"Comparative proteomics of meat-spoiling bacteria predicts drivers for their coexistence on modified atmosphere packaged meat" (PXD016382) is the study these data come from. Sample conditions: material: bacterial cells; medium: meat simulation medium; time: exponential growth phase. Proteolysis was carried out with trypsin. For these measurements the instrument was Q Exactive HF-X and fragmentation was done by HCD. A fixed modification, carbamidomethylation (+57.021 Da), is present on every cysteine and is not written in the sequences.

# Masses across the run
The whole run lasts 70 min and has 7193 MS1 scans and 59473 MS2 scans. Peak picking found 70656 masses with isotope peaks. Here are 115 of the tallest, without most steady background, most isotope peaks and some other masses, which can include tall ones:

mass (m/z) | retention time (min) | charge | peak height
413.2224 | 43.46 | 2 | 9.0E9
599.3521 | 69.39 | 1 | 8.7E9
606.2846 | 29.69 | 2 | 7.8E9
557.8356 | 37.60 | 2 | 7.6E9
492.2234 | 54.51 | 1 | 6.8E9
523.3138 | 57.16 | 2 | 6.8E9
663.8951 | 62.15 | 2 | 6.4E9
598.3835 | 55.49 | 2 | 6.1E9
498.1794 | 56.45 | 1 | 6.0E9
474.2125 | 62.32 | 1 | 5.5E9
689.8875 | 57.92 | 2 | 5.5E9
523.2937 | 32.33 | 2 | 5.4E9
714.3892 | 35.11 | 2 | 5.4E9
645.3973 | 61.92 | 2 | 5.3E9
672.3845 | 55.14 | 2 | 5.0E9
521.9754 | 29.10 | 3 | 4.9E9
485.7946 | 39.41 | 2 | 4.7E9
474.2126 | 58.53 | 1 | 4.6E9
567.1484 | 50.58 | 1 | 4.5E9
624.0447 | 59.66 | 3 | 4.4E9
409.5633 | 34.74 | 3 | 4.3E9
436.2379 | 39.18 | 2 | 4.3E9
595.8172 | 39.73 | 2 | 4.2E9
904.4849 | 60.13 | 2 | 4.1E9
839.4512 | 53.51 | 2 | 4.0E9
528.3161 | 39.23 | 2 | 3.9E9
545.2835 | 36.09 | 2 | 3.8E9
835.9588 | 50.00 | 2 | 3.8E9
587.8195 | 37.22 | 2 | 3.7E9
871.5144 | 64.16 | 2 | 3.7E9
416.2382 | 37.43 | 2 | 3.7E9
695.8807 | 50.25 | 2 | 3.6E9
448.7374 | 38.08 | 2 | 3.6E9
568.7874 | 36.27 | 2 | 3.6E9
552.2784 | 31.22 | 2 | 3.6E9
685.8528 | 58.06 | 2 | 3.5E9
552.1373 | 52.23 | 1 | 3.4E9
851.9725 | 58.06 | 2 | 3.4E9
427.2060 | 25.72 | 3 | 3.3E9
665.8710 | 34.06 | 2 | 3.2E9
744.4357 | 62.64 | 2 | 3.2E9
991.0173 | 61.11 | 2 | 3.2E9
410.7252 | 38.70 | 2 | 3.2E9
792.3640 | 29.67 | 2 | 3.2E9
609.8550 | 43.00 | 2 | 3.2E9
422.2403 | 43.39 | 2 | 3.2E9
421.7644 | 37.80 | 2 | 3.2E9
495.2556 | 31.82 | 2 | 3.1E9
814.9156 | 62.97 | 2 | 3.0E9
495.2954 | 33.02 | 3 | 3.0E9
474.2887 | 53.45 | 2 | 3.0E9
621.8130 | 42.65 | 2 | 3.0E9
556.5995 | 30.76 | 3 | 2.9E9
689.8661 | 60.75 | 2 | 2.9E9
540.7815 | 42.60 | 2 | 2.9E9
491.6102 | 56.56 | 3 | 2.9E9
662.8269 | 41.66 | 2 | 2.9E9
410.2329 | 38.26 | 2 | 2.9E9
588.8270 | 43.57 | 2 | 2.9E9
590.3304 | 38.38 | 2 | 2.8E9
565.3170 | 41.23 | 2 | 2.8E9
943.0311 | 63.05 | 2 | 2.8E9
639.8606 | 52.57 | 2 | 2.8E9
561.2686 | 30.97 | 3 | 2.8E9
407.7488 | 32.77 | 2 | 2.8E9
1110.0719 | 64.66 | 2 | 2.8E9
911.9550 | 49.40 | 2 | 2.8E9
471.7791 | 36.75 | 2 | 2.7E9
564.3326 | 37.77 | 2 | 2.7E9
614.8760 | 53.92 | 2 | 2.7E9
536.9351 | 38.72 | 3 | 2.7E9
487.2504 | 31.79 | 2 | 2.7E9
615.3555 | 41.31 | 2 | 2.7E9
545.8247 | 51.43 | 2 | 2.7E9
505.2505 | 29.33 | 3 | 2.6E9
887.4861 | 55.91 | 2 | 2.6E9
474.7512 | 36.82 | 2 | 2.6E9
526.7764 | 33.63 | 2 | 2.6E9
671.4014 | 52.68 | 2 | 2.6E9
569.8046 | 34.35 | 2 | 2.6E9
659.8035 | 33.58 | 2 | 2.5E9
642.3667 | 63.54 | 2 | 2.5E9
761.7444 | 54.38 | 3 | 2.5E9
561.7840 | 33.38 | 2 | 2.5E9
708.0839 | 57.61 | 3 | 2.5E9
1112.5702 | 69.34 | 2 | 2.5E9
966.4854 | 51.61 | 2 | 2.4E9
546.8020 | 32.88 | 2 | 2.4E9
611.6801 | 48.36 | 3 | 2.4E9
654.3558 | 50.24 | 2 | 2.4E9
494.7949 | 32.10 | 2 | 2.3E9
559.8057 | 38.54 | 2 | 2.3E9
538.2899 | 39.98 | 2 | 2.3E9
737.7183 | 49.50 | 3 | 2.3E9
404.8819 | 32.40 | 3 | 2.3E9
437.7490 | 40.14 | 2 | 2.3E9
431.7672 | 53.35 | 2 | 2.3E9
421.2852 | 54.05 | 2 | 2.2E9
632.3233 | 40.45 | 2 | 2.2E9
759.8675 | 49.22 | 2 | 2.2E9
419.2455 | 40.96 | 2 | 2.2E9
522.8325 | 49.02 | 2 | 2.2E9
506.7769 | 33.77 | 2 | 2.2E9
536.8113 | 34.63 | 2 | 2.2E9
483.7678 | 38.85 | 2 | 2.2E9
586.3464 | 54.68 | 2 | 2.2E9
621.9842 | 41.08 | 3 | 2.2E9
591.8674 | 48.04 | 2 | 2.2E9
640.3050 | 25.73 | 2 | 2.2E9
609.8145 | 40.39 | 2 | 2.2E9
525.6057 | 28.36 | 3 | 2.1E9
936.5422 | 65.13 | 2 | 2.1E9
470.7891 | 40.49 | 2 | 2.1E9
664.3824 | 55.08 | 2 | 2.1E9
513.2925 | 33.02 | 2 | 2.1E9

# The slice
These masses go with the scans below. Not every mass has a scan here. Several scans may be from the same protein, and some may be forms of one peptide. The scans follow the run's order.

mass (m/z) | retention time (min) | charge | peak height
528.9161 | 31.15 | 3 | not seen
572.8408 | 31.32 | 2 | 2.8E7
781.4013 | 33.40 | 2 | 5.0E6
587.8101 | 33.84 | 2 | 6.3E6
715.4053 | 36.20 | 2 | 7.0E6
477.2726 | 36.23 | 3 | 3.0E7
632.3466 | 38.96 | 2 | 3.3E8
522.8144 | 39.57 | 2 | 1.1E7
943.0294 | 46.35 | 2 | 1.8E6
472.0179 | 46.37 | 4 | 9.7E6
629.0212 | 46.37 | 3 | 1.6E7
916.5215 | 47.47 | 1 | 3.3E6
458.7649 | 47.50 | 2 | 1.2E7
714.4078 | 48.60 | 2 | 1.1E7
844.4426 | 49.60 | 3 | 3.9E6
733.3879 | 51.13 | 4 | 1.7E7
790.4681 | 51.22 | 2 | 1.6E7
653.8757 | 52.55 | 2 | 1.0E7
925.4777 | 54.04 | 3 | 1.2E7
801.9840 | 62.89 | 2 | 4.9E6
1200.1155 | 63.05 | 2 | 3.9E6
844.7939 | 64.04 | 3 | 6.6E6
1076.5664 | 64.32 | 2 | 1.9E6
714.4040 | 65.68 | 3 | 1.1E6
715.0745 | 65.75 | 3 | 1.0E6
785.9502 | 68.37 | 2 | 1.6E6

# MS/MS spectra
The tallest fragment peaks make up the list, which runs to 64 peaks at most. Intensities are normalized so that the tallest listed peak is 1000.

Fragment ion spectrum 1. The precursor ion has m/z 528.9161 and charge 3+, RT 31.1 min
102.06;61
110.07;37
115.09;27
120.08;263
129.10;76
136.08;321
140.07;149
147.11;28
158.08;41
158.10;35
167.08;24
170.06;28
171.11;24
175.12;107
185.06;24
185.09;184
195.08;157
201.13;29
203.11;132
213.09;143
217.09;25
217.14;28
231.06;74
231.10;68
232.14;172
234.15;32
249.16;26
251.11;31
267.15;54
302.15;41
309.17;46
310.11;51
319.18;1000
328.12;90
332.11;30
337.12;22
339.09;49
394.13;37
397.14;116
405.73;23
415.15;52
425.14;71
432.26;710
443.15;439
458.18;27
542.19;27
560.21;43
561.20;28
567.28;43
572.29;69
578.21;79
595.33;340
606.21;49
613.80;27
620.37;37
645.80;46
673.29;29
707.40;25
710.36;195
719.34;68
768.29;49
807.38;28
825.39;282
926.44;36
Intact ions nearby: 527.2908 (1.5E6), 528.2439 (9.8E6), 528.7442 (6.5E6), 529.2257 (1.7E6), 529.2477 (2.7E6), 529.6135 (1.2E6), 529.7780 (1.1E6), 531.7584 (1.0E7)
Annotation: no ion series assigned
Match: no confident match

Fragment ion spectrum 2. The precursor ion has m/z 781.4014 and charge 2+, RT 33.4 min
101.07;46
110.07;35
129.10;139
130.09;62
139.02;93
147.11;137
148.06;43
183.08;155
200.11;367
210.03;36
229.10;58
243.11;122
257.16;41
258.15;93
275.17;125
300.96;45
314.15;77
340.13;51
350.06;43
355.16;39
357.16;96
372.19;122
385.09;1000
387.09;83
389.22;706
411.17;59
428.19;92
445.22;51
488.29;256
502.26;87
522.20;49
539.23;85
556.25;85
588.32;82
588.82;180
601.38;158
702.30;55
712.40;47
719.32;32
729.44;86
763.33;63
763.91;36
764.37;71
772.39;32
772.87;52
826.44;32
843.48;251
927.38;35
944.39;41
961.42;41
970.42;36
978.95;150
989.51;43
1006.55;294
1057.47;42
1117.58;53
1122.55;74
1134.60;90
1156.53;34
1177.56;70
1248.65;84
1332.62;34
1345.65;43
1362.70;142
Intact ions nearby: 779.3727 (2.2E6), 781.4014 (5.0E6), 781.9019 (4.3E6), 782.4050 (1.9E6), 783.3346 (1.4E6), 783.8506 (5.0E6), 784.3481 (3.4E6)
Annotation:
y1 147.11
y2 275.17
y3 389.22
y4 488.29
y5 601.38
y6 729.44
y7 843.48
y8 1006.55
y9 1134.60
y10 1248.65
y11 1362.70
b2 200.11
b3 314.15
b4 428.19
b5 556.25
b6 719.32
b8 961.42
y1-H2O 129.10
y1-NH3 130.09
y2-H2O 257.16
y2-NH3 258.15
y3-NH3 372.19
y6-NH3 712.40
y9-NH3 1117.58
b2-NH3 183.08
b4-NH3 411.17
b5-NH3 539.23
b6-NH3 702.30
b8-NH3 944.39
prec-H2O²⁺ 772.39
int NN 229.10
int QN 243.11
int QNN 357.16
Q immonium 101.07
Match: AQNNQYNQLVNQK [0.99]
Source protein: YhaN AAA domain-containing protein (CKN69_08470, A0A7Z8CYC6)

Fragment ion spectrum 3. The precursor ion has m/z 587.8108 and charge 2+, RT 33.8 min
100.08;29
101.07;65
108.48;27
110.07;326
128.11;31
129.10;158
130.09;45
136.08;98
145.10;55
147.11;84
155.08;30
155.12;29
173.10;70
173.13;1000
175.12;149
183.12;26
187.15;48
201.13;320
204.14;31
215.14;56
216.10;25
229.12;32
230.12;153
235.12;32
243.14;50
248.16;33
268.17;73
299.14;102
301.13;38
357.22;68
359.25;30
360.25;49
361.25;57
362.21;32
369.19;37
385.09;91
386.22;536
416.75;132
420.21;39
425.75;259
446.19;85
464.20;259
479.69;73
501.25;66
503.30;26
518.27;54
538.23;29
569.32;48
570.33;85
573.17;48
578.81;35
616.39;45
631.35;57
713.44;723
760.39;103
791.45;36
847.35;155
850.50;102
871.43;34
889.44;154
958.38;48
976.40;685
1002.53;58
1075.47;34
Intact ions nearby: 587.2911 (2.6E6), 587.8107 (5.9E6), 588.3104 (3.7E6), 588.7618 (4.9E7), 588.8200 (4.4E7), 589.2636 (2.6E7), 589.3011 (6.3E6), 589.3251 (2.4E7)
Annotation:
y1 147.11
y4 518.27
y5 631.35
y6 760.39
y7 889.44
y8 1002.53
b2 173.10
y1-H2O 129.10
y1-NH3 130.09
y7-H2O 871.43
b2-H2O 155.08
b3-H2O 268.17
a2 145.10
Q immonium 101.07
Match: ATIEELNQEK [0.90]
Source protein: YhaN AAA domain-containing protein (CKN69_08470, A0A7Z8CYC6)

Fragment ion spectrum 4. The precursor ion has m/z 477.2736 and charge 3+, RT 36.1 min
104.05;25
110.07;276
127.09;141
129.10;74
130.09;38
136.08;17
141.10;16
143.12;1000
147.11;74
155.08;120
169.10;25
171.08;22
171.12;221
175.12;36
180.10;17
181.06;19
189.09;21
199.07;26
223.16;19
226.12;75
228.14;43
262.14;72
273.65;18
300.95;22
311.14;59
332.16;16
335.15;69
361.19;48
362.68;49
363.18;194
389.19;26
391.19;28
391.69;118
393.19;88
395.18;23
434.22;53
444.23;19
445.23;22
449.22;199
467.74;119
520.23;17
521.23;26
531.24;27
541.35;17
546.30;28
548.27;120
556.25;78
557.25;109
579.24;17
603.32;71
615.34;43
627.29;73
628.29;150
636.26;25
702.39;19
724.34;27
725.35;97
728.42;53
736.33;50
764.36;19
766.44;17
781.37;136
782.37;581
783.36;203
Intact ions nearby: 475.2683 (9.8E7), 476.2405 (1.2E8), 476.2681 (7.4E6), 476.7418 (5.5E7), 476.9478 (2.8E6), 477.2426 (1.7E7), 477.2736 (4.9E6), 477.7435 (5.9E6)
Annotation:
y1 147.11
y6 546.30
y6²⁺ 273.65
y7 603.32
y8 702.39
b4 445.23
b6 615.34
b7 728.42
y1-H2O 129.10
y1-NH3 130.09
b2-NH3 169.10
M immonium 104.05
Match: KGQMVALVGPTGSGK [0.90]
Source protein: Multidrug ABC transporter permease (CKN69_12895, A0A7Z8CXI7)
Further peaks fit a co-eluting peptide: GIGPAYMDK (2+), giving b2 171.12, b3 228.14, y2 262.14, y3 393.19, y4 556.25, y5 627.29, y6 724.34, y7 781.37

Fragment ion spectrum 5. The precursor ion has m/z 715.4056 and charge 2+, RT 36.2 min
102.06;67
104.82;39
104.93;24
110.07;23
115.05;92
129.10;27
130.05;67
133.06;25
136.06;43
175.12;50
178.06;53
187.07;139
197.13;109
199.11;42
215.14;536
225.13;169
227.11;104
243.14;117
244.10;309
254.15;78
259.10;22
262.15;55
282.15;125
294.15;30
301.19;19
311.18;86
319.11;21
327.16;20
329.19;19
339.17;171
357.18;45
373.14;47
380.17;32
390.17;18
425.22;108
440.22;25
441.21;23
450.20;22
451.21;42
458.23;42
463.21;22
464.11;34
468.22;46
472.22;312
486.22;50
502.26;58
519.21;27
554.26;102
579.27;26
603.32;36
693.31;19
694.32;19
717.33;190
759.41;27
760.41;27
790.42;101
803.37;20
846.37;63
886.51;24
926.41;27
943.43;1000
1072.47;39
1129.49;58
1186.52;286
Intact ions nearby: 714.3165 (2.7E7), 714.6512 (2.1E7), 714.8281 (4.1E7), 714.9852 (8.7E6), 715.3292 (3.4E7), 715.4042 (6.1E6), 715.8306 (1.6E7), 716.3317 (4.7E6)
Annotation:
y7 603.32
y10 886.51
Match: KGQMVALVGPTGSGK [0.60]; else none of these [0.40]
Source protein: Multidrug ABC transporter permease (CKN69_12895, A0A7Z8CXI7), if the peptide is right

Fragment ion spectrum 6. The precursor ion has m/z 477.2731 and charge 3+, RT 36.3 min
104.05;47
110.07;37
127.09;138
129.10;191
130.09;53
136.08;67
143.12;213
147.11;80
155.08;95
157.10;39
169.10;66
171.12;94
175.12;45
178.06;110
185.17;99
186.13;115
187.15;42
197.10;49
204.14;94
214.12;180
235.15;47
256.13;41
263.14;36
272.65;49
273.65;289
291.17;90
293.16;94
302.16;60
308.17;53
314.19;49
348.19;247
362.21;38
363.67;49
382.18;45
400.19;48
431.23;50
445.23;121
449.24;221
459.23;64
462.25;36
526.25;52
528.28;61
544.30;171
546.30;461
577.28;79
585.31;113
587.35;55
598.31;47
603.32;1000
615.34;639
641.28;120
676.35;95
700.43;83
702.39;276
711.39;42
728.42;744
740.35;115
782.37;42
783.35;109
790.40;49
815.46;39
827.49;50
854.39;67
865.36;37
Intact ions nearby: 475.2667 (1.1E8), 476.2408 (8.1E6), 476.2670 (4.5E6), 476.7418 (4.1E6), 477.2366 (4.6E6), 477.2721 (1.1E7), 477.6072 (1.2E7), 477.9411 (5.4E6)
The same precursor as scan 4 and at about the same time. The peaks in common include scan 4's b4, b6, b7, y1, y6, y6²⁺, y7 and y8.
Annotation:
y1 147.11
y2 204.14
y3 291.17
y4 348.19
y5 449.24
y6 546.30
y6²⁺ 273.65
y7 603.32
y7²⁺ 302.16
y8 702.39
b2 186.13
b3 314.19
b4 445.23
b5 544.30
b5²⁺ 272.65
b6 615.34
b6²⁺ 308.17
b7 728.42
b8 827.49
y1-H2O 129.10
y1-NH3 130.09
y5-H2O 431.23
y6-H2O 528.28
y7-H2O 585.31
y7-H2O²⁺ 293.16
b2-NH3 169.10
b6-NH3 598.31
b7-NH3 711.39
a6 587.35
a7 700.43
int GP-CO 127.09
int VA-CO 143.12
int GP 155.08
int VG 157.10
int VA 171.12
int GPT 256.13
int PTGSG 400.19
M immonium 104.05
Match: KGQMVALVGPTGSGK [0.99]
Source protein: Multidrug ABC transporter permease (CKN69_12895, A0A7Z8CXI7)

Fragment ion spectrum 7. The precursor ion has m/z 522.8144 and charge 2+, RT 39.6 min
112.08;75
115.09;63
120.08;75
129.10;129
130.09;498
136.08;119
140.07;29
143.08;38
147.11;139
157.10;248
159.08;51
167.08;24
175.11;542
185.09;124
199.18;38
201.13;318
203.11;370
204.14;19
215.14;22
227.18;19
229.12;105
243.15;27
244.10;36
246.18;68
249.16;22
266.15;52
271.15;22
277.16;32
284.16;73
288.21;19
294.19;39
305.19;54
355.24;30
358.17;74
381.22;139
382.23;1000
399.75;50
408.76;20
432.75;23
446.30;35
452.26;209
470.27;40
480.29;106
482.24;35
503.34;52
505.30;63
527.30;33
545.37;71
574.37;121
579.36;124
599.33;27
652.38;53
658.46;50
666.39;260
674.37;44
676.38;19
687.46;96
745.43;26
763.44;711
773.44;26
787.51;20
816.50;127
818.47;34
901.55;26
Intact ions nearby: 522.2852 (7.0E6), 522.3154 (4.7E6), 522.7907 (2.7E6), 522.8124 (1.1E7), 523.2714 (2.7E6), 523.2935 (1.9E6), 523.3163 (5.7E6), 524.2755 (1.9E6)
Annotation:
y1 147.11
y4 503.34
y5 574.37
y6 687.46
y7 816.50
y7²⁺ 408.76
b2 229.12
b3 358.17
y1-H2O 129.10
y1-NH3 130.09
y7-H2O²⁺ 399.75
a2 201.13
Match: DIELASLRK [0.99]
Source protein: Multidrug ABC transporter permease (CKN69_12895, A0A7Z8CXI7)
Further peaks fit a co-eluting peptide: AANEIVTVVK (2+), giving b2 143.08, y2 246.18, y4 446.30, y5 545.37, y6 658.46, y8 901.55

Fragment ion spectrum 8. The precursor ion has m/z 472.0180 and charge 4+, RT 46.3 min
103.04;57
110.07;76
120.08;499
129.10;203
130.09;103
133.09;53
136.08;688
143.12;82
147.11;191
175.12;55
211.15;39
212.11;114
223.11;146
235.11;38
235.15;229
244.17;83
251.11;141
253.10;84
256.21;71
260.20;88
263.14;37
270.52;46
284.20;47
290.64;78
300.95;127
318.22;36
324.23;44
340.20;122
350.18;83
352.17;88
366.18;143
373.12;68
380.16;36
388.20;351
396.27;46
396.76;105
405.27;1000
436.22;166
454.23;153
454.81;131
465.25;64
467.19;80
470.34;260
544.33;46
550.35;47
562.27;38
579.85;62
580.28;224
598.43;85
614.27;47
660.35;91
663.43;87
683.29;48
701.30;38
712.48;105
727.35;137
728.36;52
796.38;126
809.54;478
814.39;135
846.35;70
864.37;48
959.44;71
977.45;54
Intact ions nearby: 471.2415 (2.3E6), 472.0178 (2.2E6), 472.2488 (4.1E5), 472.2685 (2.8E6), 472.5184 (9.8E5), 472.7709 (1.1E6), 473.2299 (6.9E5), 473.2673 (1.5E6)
Annotation:
y1 147.11
y2 260.20
y4 470.34
y5 598.43
y6 712.48
y7 809.54
y7²⁺ 405.27
y7³⁺ 270.52
y8²⁺ 454.81
y10²⁺ 579.85
b3 366.18
b4 465.25
b5 580.28
b5²⁺ 290.64
b6 727.35
b7 814.39
b8 977.45
y1-H2O 129.10
y1-NH3 130.09
y7-NH3²⁺ 396.76
b5-H2O 562.27
b7-H2O 796.38
b8-H2O 959.44
int PI 211.15
int PN 212.11
int SY-CO 223.11
int FS 235.11
int YV-CO 235.15
int SY 251.11
int DH 253.10
int YV 263.14
int PIL 324.23
int PNK 340.20
int DHV 352.17
int DHVD 467.19
int PNKPI 550.35
H immonium 110.07
F immonium 120.08
Y immonium 136.08
Match: LDHVDFSYVPNKPILK [0.99]
Source protein: Multidrug ABC transporter permease (CKN69_12895, A0A7Z8CXI7)

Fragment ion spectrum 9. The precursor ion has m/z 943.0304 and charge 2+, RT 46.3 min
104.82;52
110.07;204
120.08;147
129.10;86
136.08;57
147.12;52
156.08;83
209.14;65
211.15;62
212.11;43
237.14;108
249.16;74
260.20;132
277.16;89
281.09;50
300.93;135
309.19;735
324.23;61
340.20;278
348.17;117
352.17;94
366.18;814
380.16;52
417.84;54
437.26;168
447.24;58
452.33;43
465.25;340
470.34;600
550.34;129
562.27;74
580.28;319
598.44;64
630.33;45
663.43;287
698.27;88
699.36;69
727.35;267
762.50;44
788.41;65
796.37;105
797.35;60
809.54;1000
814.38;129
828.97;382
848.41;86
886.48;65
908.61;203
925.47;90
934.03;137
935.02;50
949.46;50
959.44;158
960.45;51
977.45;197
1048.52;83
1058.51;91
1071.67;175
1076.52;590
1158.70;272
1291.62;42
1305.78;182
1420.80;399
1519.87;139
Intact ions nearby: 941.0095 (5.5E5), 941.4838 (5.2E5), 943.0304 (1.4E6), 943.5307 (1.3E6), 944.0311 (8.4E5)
The same neutral mass as scan 8, at another charge and at about the same time. The peaks in common include scan 8's b6, b7, b8, y1, y2, y4, y5 and y7.
Annotation:
y1 147.12
y2 260.20
y4 470.34
y5 598.44
y7 809.54
y8 908.61
y9 1071.67
y10 1158.70
y11 1305.78
y12 1420.80
y13 1519.87
y14²⁺ 828.97
y15²⁺ 886.48
b3 366.18
b4 465.25
b5 580.28
b6 727.35
b7 814.38
b8 977.45
b9 1076.52
y1-H2O 129.10
y4-H2O 452.33
b3-H2O 348.17
b4-H2O 447.24
b5-H2O 562.27
b7-H2O 796.37
b8-H2O 959.44
b9-H2O 1058.51
b12-H2O²⁺ 699.36
a4 437.26
a8 949.46
a9 1048.52
prec-H2O²⁺ 934.03
int HV-CO 209.14
int PI 211.15
int PN 212.11
int HV 237.14
int PIL 324.23
int PNK 340.20
int DHV 352.17
int PNKPI 550.34
int PNKPIL 663.43
H immonium 110.07
F immonium 120.08
Y immonium 136.08
Match: LDHVDFSYVPNKPILK [0.99]
Source protein: Multidrug ABC transporter permease (CKN69_12895, A0A7Z8CXI7)

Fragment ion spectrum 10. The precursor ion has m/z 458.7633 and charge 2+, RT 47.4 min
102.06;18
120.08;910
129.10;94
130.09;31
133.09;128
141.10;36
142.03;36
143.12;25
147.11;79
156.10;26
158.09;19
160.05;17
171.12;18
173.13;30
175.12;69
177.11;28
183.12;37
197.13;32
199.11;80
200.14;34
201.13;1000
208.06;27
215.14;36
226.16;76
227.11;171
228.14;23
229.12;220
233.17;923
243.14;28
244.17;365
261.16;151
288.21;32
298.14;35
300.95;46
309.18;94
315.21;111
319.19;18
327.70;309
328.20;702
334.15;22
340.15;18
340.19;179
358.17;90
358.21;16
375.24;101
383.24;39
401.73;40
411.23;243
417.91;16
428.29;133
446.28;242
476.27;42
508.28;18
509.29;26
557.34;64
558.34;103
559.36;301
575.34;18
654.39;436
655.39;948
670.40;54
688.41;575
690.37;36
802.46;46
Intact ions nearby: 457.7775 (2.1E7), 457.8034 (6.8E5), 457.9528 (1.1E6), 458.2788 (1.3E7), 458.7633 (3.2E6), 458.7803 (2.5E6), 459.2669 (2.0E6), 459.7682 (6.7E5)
Relative to scan 7, this peptide measures about 128.10 Da lighter. Shared peaks include scan 7's b2 and b3. Moved by the same mass: that scan's y4 to 375.24 (y3 here), y5 to 446.28 (y4 here), y6 to 559.36 (y5 here), y7 to 688.41 (y6 here).
Annotation:
y1 175.12
y2 288.21
y3 375.24
y4 446.28
y5 559.36
y6 688.41
b2 229.12
b3 358.17
y1-NH3 158.09
y3-NH3 358.21
y6-H2O 670.40
a2 201.13
E immonium 102.06
Match: DIELASLR [0.99]
Source protein: Multidrug ABC transporter permease (CKN69_12895, A0A7Z8CXI7)

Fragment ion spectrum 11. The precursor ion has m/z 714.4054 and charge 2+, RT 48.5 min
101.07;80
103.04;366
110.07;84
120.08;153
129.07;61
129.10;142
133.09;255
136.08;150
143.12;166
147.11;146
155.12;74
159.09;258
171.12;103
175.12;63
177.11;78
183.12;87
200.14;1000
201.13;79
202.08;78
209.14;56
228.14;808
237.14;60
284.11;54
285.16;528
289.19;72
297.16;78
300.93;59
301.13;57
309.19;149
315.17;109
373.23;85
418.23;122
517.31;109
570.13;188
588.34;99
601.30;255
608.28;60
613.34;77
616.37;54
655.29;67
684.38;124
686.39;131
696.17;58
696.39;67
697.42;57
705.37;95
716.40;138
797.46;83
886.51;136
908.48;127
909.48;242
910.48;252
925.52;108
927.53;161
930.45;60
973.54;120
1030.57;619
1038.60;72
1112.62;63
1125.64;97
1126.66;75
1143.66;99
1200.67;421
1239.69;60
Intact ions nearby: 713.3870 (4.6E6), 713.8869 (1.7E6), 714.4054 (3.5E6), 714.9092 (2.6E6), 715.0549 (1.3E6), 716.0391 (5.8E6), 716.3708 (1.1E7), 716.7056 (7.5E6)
Annotation:
y1 147.11
y3 289.19
y4 418.23
y5 517.31
y6 588.34
y7 716.40
y9 886.51
y10 973.54
y11 1030.57
y12 1143.66
y13 1200.67
b2 228.14
b3 285.16
y1-H2O 129.10
y2-NH3 201.13
y12-H2O 1125.64
a2 200.14
int IG-CO 143.12
int IG 171.12
int GSG 202.08
int GIGS 315.17
Q immonium 101.07
Match: NIGIGSGIQAVEAAK [0.99]
Source protein: DegV family protein (CKN69_08590, A0A5F0MEI5)

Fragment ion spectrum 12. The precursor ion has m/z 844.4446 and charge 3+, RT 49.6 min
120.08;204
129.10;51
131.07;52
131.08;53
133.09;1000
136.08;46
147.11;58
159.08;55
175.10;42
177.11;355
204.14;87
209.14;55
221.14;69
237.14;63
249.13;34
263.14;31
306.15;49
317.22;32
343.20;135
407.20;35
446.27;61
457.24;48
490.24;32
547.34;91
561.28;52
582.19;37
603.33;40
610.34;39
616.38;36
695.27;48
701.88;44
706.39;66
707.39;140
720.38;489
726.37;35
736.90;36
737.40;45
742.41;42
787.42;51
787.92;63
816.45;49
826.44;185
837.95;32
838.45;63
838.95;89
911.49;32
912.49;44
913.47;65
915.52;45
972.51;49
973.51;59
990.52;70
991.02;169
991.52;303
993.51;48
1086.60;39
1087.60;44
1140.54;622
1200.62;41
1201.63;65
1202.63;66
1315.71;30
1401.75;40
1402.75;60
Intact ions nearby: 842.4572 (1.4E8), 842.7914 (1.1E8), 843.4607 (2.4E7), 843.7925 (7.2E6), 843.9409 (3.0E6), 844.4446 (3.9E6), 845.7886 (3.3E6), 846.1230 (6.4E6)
Annotation: no ion series assigned
Match: none found

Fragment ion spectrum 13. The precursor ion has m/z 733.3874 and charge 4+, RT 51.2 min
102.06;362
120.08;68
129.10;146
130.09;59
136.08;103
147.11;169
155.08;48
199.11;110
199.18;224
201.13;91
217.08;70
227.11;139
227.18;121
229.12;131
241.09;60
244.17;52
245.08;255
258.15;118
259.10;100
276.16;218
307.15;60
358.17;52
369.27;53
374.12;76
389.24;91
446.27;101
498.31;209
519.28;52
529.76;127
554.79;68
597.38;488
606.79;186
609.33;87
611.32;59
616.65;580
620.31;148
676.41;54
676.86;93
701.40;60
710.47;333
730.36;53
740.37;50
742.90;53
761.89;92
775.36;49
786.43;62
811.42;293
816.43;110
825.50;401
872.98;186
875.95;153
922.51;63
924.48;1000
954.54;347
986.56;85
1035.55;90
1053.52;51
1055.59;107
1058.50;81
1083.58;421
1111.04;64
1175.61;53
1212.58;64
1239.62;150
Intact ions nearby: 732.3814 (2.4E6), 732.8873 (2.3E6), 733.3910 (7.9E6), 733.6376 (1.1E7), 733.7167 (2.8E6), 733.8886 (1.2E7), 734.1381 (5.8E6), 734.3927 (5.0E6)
Annotation:
y1 147.11
y2 276.16
y3 389.24
y4 446.27
y5 609.33
y6 740.37
y13²⁺ 761.89
y14²⁺ 811.42
y15²⁺ 875.95
y16²⁺ 924.48
y16³⁺ 616.65
y18²⁺ 1053.52
y19²⁺ 1111.04
b3 369.27
b4 498.31
b5 597.38
b6 710.47
b7 825.50
b8 954.54
b9 1083.58
y1-H2O 129.10
y1-NH3 130.09
y2-H2O 258.15
b2-NH3²⁺ 120.08
a9 1055.59
int PT 199.11
int TV 201.13
int DE-CO 217.08
int EP 227.11
int EV 229.12
int EE-H2O 241.09
int DE 245.08
int EE 259.10
int LDE 358.17
int DEE 374.12
int PEVER 611.32
E immonium 102.06
Y immonium 136.08
Match: RVIEVLDEEPEVERPTVEAMYGIEK [0.99]
Source protein: Multidrug ABC transporter permease (CKN69_12895, A0A7Z8CXI7)

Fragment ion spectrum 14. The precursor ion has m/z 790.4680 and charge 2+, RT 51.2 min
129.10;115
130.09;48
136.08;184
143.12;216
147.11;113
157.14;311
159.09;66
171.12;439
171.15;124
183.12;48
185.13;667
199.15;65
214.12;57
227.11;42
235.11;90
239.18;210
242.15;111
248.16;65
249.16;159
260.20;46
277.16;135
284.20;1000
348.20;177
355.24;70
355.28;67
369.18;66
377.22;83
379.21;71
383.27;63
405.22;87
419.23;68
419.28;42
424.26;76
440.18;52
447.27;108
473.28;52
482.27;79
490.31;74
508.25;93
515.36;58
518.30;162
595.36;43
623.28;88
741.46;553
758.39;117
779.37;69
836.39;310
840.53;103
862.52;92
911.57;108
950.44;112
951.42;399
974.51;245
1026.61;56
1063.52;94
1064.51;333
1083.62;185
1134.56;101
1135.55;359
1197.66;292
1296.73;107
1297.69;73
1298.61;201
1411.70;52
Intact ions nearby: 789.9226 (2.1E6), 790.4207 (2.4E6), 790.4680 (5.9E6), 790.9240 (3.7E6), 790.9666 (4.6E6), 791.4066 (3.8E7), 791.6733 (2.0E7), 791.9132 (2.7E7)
Annotation:
y1 147.11
y2 260.20
y5 515.36
y7 741.46
y8 840.53
y9 911.57
y11 1083.62
y12 1197.66
y13 1296.73
b2 185.13
b3 284.20
b4 383.27
y1-H2O 129.10
y1-NH3 130.09
y3-H2O 355.28
a2 157.14
int PEAA 369.18
int PEAAI 482.27
Match: LAVVNGDAVPEAAIIK [0.99]
Source protein: DegV family protein (CKN69_08590, A0A5F0MEI5)
Further peaks fit a co-eluting peptide: AVLYAINGGVDEMTK (2+), giving b2 171.12, y2 248.16, y3 379.21, b4 447.27, y4 508.25, b5 518.30, y5 623.28, y8 836.39, y9 950.44, y10 1063.52, y11 1134.56

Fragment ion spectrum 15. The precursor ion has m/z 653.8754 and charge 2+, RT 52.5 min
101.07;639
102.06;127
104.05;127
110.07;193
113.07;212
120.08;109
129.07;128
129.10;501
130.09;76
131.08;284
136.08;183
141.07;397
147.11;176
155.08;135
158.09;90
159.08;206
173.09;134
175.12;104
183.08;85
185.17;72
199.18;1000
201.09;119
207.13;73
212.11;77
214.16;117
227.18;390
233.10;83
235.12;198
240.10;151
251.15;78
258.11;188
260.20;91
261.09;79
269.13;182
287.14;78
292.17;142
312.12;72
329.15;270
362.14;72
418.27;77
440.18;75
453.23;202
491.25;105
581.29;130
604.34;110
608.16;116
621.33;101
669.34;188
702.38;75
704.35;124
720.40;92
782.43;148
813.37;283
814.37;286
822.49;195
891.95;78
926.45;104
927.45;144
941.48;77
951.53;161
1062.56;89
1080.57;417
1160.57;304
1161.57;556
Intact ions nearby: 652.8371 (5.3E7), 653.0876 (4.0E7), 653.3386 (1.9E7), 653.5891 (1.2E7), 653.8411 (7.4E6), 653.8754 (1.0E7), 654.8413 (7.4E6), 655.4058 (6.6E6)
Annotation:
y1 147.11
y2 260.20
y4 418.27
y8 822.49
y9 951.53
y10 1080.57
b2 227.18
y1-H2O 129.10
y1-NH3 130.09
y10-H2O 1062.56
a2 199.18
E immonium 102.06
F immonium 120.08
Match: LIEEGLSFSAIK [0.99]
Source protein: DegV family protein (CKN69_08590, A0A5F0MEI5)
Further peaks fit a co-eluting peptide: GTQAEQIVDTYKIPHISTGDMFR (4+), giving b2 159.08, y1 175.12, b3 287.14, y3 453.23, y7 813.37, y8 926.45, y10 1160.57

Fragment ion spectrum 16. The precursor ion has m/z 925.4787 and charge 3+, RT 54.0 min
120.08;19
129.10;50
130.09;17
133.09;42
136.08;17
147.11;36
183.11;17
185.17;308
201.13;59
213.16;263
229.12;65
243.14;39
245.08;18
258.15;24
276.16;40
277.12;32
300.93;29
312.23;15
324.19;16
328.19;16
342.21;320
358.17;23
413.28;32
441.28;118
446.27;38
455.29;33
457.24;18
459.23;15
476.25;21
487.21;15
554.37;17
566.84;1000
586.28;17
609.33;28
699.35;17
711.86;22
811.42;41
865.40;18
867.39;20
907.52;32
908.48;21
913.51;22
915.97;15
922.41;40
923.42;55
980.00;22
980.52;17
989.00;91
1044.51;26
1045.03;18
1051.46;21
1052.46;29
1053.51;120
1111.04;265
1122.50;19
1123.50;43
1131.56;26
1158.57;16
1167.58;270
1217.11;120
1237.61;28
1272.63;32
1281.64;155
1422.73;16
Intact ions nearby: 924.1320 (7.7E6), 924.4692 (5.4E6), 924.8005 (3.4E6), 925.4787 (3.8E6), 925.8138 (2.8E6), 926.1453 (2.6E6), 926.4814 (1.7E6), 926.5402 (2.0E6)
Compared with scan 13, this peptide measures about 156.11 Da lighter. Shared peaks include that scan's y1, y2, y4, y5, y14²⁺, y18²⁺ and y19²⁺. Shifted by that mass: that scan's b3 to 213.16 (b2 here), b4 to 342.21 (b3 here), b5 to 441.28 (b4 here).
Annotation:
y1 147.11
y2 276.16
y4 446.27
y5 609.33
y14²⁺ 811.42
y17²⁺ 989.00
y18²⁺ 1053.51
y19²⁺ 1111.04
y20²⁺ 1167.58
y21²⁺ 1217.11
y22²⁺ 1281.64
b2 213.16
b3 342.21
b4 441.28
y1-H2O 129.10
y1-NH3 130.09
y2-H2O 258.15
y8-NH3 923.42
y16-NH3²⁺ 915.97
y17-H2O²⁺ 980.00
y18-H2O²⁺ 1044.51
y20-H2O²⁺ 1158.57
y22-H2O²⁺ 1272.63
b3-H2O 324.19
a2 185.17
a4 413.28
int TV-H2O 183.11
int TV 201.13
int EV 229.12
int IE 243.14
int DE 245.08
int VLD 328.19
int LDE 358.17
int IEVL 455.29
int EVLD 457.24
int LDEE 487.21
Y immonium 136.08
Match: VIEVLDEEPEVERPTVEAMYGIEK [0.99]
Source protein: Multidrug ABC transporter permease (CKN69_12895, A0A7Z8CXI7)

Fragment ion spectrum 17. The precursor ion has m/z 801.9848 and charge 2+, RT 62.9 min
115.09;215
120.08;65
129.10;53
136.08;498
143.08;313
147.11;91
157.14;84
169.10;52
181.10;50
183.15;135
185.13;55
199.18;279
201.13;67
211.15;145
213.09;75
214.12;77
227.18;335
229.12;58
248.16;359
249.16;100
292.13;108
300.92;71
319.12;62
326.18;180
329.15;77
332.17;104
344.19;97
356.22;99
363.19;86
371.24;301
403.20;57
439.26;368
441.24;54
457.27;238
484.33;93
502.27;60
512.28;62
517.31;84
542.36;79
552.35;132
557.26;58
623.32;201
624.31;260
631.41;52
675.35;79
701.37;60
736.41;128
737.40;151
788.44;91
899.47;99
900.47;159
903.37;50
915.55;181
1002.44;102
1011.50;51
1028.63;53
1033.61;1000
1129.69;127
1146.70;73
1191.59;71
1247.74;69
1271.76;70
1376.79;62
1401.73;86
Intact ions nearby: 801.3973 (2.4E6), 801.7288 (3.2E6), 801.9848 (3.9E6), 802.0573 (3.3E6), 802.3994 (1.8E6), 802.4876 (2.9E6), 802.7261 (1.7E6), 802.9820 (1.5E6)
Annotation:
y1 147.11
y9 1033.61
y9²⁺ 517.31
y10 1146.70
y11 1247.74
y12 1376.79
b2 227.18
b3 356.22
b4 457.27
y1-H2O 129.10
b4-H2O 439.26
b5-H2O 552.35
a2 199.18
int LET-H2O 326.18
int LET 344.19
Y immonium 136.08
Match: LLETIPTIEAYLVK [0.90]
Source protein: YhaN AAA domain-containing protein (CKN69_08470, A0A7Z8CYC6)
Further peaks fit a co-eluting peptide: AIM(+15.99)AATLGNLFIPRV (2+), giving b2 185.13, b3 332.17, y3 371.24, b4 403.20, y4 484.33, y8 915.55, y10 1129.69, y12 1271.76

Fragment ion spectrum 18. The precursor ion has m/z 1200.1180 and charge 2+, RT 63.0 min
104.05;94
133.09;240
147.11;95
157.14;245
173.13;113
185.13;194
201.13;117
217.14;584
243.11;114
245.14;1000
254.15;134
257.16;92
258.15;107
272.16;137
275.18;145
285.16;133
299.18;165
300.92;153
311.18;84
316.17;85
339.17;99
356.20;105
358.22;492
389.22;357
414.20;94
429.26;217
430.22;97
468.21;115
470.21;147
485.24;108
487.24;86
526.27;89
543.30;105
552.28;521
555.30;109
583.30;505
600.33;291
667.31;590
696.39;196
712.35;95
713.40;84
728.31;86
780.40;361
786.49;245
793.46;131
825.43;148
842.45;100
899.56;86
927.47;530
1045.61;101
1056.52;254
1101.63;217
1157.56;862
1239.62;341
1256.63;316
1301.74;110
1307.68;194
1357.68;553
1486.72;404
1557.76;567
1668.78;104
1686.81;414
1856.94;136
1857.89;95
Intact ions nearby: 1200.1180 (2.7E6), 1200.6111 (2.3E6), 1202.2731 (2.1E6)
Annotation:
y1 147.11
y2 275.18
y3 389.22
y4 552.28
y5 667.31
y6 780.40
y7 927.47
y8 1056.52
y9 1157.56
y10 1256.63
y11 1357.68
y12 1486.72
y13 1557.76
y14 1686.81
y16 1856.94
b2 245.14
b3 358.22
b4 429.26
b5 543.30
b6 600.33
b7 713.40
b8 842.45
y2-H2O 257.16
y2-NH3 258.15
y10-NH3 1239.62
y14-H2O 1668.78
b5-NH3 526.27
b6-NH3 583.30
b7-NH3 696.39
b8-NH3 825.43
a2 217.14
int IA-CO 157.14
int TV-CO 173.13
int IA 185.13
int TV 201.13
int NQ 243.11
int NGL 285.16
int IAN 299.18
int IANG 356.20
int NGLE 414.20
M immonium 104.05
Match: MIIANGLEAETVTEFLDYNQK [0.90]
Source protein: Multidrug ABC transporter permease (CKN69_12895, A0A7Z8CXI7)

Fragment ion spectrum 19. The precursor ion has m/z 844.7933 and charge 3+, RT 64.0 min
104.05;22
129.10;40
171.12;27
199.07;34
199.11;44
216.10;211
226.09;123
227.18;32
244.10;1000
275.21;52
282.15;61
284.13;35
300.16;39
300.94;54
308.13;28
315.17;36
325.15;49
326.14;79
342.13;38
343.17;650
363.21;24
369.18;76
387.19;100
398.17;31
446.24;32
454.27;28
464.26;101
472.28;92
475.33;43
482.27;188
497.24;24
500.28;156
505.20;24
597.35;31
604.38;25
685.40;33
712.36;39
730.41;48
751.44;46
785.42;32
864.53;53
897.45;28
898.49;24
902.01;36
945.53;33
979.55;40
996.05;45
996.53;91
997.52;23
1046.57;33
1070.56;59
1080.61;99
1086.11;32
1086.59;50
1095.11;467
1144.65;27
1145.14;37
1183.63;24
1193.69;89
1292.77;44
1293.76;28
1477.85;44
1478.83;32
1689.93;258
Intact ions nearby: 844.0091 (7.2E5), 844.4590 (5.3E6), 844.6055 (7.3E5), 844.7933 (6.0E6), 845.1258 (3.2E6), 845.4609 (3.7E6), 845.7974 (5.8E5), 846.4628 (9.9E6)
Annotation:
y2 275.21
y4 475.33
y5 604.38
y6 751.44
y7 864.53
y8 979.55
y9 1080.61
y10 1193.69
y10²⁺ 597.35
y11 1292.77
y13 1477.85
y15 1689.93
y16²⁺ 902.01
y17²⁺ 945.53
y18²⁺ 996.05
y19²⁺ 1046.57
y20²⁺ 1095.11
y20³⁺ 730.41
y21²⁺ 1144.65
b2 244.10
b3 343.17
y1-H2O 129.10
y20-H2O²⁺ 1086.11
y20-NH3²⁺ 1086.59
b2-H2O 226.09
b3-H2O 325.15
b3-NH3 326.14
a2 216.10
a3 315.17
int PT-CO 171.12
int PT 199.11
int PTT-H2O 282.15
int PTT 300.16
int PTTS 387.19
int PDGQ 398.17
int PDGQV 497.24
int PTTSL 500.28
Match: NEVPTTSLPDGQVITDIFESIKK with an M+1 precursor [0.99]
Source protein: DegV family protein (CKN69_08590, A0A5F0MEI5)

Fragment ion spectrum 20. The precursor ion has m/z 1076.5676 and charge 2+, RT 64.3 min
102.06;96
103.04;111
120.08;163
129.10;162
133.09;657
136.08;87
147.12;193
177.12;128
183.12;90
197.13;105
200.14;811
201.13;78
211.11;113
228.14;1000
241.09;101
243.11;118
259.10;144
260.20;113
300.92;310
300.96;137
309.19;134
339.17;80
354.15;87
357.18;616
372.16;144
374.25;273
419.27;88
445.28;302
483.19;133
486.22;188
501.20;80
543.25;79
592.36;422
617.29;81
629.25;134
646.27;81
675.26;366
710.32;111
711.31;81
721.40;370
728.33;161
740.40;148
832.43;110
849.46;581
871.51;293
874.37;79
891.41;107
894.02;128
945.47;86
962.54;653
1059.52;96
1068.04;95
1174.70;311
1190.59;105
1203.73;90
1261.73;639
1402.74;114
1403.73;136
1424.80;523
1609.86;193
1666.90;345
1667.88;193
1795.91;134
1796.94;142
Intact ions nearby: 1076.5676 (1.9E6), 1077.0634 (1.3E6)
Annotation:
y1 147.12
y2 260.20
y3 374.25
y4 445.28
y5 592.36
y6 721.40
y7 849.46
y8 962.54
y10 1174.70
y11 1261.73
y12 1424.80
y14 1609.86
y15 1666.90
y16 1795.91
b2 228.14
b3 357.18
b4 486.22
b5 543.25
b7 728.33
b8 891.41
b11 1190.59
y1-H2O 129.10
y7-NH3 832.43
b2-NH3 211.11
b3-H2O 339.17
b7-H2O 710.32
b7-NH3 711.31
b8-NH3 874.37
a2 200.14
prec-NH3²⁺ 1068.04
int EE-H2O 241.09
int GGQ 243.11
int EE 259.10
int EGGQ 372.16
E immonium 102.06
F immonium 120.08
Y immonium 136.08
Match: NLEEGGQYSVLLQEFANLK [0.99]
Source protein: YhaN AAA domain-containing protein (CKN69_08470, A0A7Z8CYC6)

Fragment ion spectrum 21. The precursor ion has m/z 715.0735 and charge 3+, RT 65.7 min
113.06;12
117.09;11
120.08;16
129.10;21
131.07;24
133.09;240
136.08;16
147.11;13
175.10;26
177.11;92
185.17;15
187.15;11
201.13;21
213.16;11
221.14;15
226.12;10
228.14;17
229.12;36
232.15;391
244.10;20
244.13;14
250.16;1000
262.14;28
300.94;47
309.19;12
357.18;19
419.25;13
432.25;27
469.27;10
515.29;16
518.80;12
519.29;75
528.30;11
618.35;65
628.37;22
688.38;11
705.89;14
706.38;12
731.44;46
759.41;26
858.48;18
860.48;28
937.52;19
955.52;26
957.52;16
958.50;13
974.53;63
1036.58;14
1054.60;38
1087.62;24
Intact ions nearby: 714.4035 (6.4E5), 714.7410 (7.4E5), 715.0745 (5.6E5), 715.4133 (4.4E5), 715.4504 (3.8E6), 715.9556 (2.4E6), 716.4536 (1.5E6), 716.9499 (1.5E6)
Annotation:
y1 147.11
y2 262.14
y4 432.25
y5 519.29
y6 618.35
y7 731.44
y8 860.48
y9 974.53
y10 1087.62
b2 229.12
b5 515.29
b6 628.37
b9 955.52
b10 1054.60
b13²⁺ 705.89
y1-H2O 129.10
y2-H2O 244.13
b9-H2O 937.52
b10-H2O 1036.58
b10-H2O²⁺ 518.80
a2 201.13
int LNE 357.18
Match: IDGTKLPETVLNELVSGIDK with an M+2 precursor [0.99]
Source protein: YhaN AAA domain-containing protein (CKN69_08470, A0A7Z8CYC6)

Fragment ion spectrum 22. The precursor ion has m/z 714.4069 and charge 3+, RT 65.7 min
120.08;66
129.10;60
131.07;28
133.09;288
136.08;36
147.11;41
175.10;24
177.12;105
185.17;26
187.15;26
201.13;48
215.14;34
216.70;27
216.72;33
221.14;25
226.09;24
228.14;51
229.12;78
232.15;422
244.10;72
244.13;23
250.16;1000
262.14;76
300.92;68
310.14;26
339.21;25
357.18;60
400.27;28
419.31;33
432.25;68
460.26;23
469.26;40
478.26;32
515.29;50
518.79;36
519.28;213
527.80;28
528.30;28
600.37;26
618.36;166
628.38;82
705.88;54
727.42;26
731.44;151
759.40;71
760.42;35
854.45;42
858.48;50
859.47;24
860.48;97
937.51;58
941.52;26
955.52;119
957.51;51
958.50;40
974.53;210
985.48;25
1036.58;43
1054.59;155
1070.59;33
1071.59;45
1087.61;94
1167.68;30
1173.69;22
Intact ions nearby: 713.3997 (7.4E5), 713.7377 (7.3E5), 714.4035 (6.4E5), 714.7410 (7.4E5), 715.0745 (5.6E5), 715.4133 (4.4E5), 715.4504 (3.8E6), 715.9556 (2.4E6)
Annotation:
y1 147.11
y2 262.14
y4 432.25
y5 519.28
y6 618.36
y7 731.44
y8 860.48
y9 974.53
y10 1087.61
b2 229.12
b5 515.29
b6 628.38
b9 955.52
b9²⁺ 478.26
b10 1054.59
b10²⁺ 527.80
b11 1167.68
b13²⁺ 705.88
y1-H2O 129.10
y2-H2O 244.13
y9-NH3 957.51
y10-NH3 1070.59
b9-H2O 937.51
b9-H2O²⁺ 469.26
b10-H2O 1036.58
b10-H2O²⁺ 518.79
a2 201.13
int NE-H2O 226.09
int LN 228.14
int NE 244.10
int LNE 357.18
b10²⁺ isotope 528.30
Match: IDGTKLPETVLNELVSGIDK [0.99]
Source protein: YhaN AAA domain-containing protein (CKN69_08470, A0A7Z8CYC6)

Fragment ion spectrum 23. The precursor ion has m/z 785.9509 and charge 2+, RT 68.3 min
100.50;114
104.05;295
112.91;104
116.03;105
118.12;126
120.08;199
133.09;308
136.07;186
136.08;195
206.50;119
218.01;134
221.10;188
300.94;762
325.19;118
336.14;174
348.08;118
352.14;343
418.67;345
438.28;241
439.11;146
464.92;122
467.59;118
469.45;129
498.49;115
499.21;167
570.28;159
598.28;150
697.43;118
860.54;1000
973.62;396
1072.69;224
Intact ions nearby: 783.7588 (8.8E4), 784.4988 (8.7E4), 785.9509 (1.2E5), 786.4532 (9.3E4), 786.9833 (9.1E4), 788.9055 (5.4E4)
Annotation:
y7 860.54
y8 973.62
y9 1072.69
b2 221.10
b3 352.14
b5 598.28
a5 570.28
int GMF 336.14
int IPLN 438.28
M immonium 104.05
F immonium 120.08
Y immonium 136.08
Match: YGMFVIPLNIIYK [0.90]
Source protein: DegV family protein (CKN69_08590, A0A5F0MEI5)

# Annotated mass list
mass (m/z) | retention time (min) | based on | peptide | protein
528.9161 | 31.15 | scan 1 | unassigned | -
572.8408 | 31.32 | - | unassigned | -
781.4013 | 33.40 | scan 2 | AQNNQYNQLVNQK | YhaN AAA domain-containing protein (A0A7Z8CYC6)
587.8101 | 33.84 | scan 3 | ATIEELNQEK | YhaN AAA domain-containing protein (A0A7Z8CYC6)
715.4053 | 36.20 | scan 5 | KGQMVALVGPTGSGK (uncertain) | Multidrug ABC transporter permease (A0A7Z8CXI7), if the peptide is right
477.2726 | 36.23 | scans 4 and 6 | KGQMVALVGPTGSGK | Multidrug ABC transporter permease (A0A7Z8CXI7)
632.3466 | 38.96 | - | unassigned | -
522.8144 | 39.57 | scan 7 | DIELASLRK | Multidrug ABC transporter permease (A0A7Z8CXI7)
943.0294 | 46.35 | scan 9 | LDHVDFSYVPNKPILK | Multidrug ABC transporter permease (A0A7Z8CXI7)
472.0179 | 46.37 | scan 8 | LDHVDFSYVPNKPILK | Multidrug ABC transporter permease (A0A7Z8CXI7)
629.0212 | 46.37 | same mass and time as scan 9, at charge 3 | LDHVDFSYVPNKPILK | Multidrug ABC transporter permease (A0A7Z8CXI7)
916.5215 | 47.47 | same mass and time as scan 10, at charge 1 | DIELASLR | Multidrug ABC transporter permease (A0A7Z8CXI7)
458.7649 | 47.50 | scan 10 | DIELASLR | Multidrug ABC transporter permease (A0A7Z8CXI7)
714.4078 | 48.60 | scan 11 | NIGIGSGIQAVEAAK | DegV family protein (A0A5F0MEI5)
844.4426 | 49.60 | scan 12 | unassigned | -
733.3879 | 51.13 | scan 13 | RVIEVLDEEPEVERPTVEAMYGIEK | Multidrug ABC transporter permease (A0A7Z8CXI7)
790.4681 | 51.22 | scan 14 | LAVVNGDAVPEAAIIK | DegV family protein (A0A5F0MEI5)
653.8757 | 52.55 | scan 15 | LIEEGLSFSAIK | DegV family protein (A0A5F0MEI5)
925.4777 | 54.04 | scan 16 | VIEVLDEEPEVERPTVEAMYGIEK | Multidrug ABC transporter permease (A0A7Z8CXI7)
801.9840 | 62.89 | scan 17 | LLETIPTIEAYLVK | YhaN AAA domain-containing protein (A0A7Z8CYC6)
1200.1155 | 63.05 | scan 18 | MIIANGLEAETVTEFLDYNQK | Multidrug ABC transporter permease (A0A7Z8CXI7)
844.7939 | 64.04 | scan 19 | NEVPTTSLPDGQVITDIFESIKK with an M+1 precursor | DegV family protein (A0A5F0MEI5)
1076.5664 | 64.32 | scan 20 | NLEEGGQYSVLLQEFANLK | YhaN AAA domain-containing protein (A0A7Z8CYC6)
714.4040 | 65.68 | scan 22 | IDGTKLPETVLNELVSGIDK | YhaN AAA domain-containing protein (A0A7Z8CYC6)
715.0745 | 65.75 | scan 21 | IDGTKLPETVLNELVSGIDK with an M+2 precursor | YhaN AAA domain-containing protein (A0A7Z8CYC6)
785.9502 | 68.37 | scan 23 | YGMFVIPLNIIYK | DegV family protein (A0A5F0MEI5)

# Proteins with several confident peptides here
- Scans 2, 3, 17, 20, 21 and 22: 5 peptides of YhaN AAA domain-containing protein (CKN69_08470, A0A7Z8CYC6). These scans cover residues 106-125, 208-220, 327-340, 655-664 and 767-785 of its 941 residues.
- Scans 4, 6, 7, 8, 9, 10, 13, 16 and 18: 7 peptides of Multidrug ABC transporter permease (CKN69_12895, A0A7Z8CXI7). These scans cover residues 216-236, 321-345, 349-364, 372-386 and 413-421 of its 586 residues. Scan 5 may belong here too.
- Scans 11, 14, 15, 19 and 23: 5 peptides of DegV family protein (CKN69_08590, A0A5F0MEI5). These scans cover residues 24-36, 57-79, 120-146 and 231-246 of its 285 residues.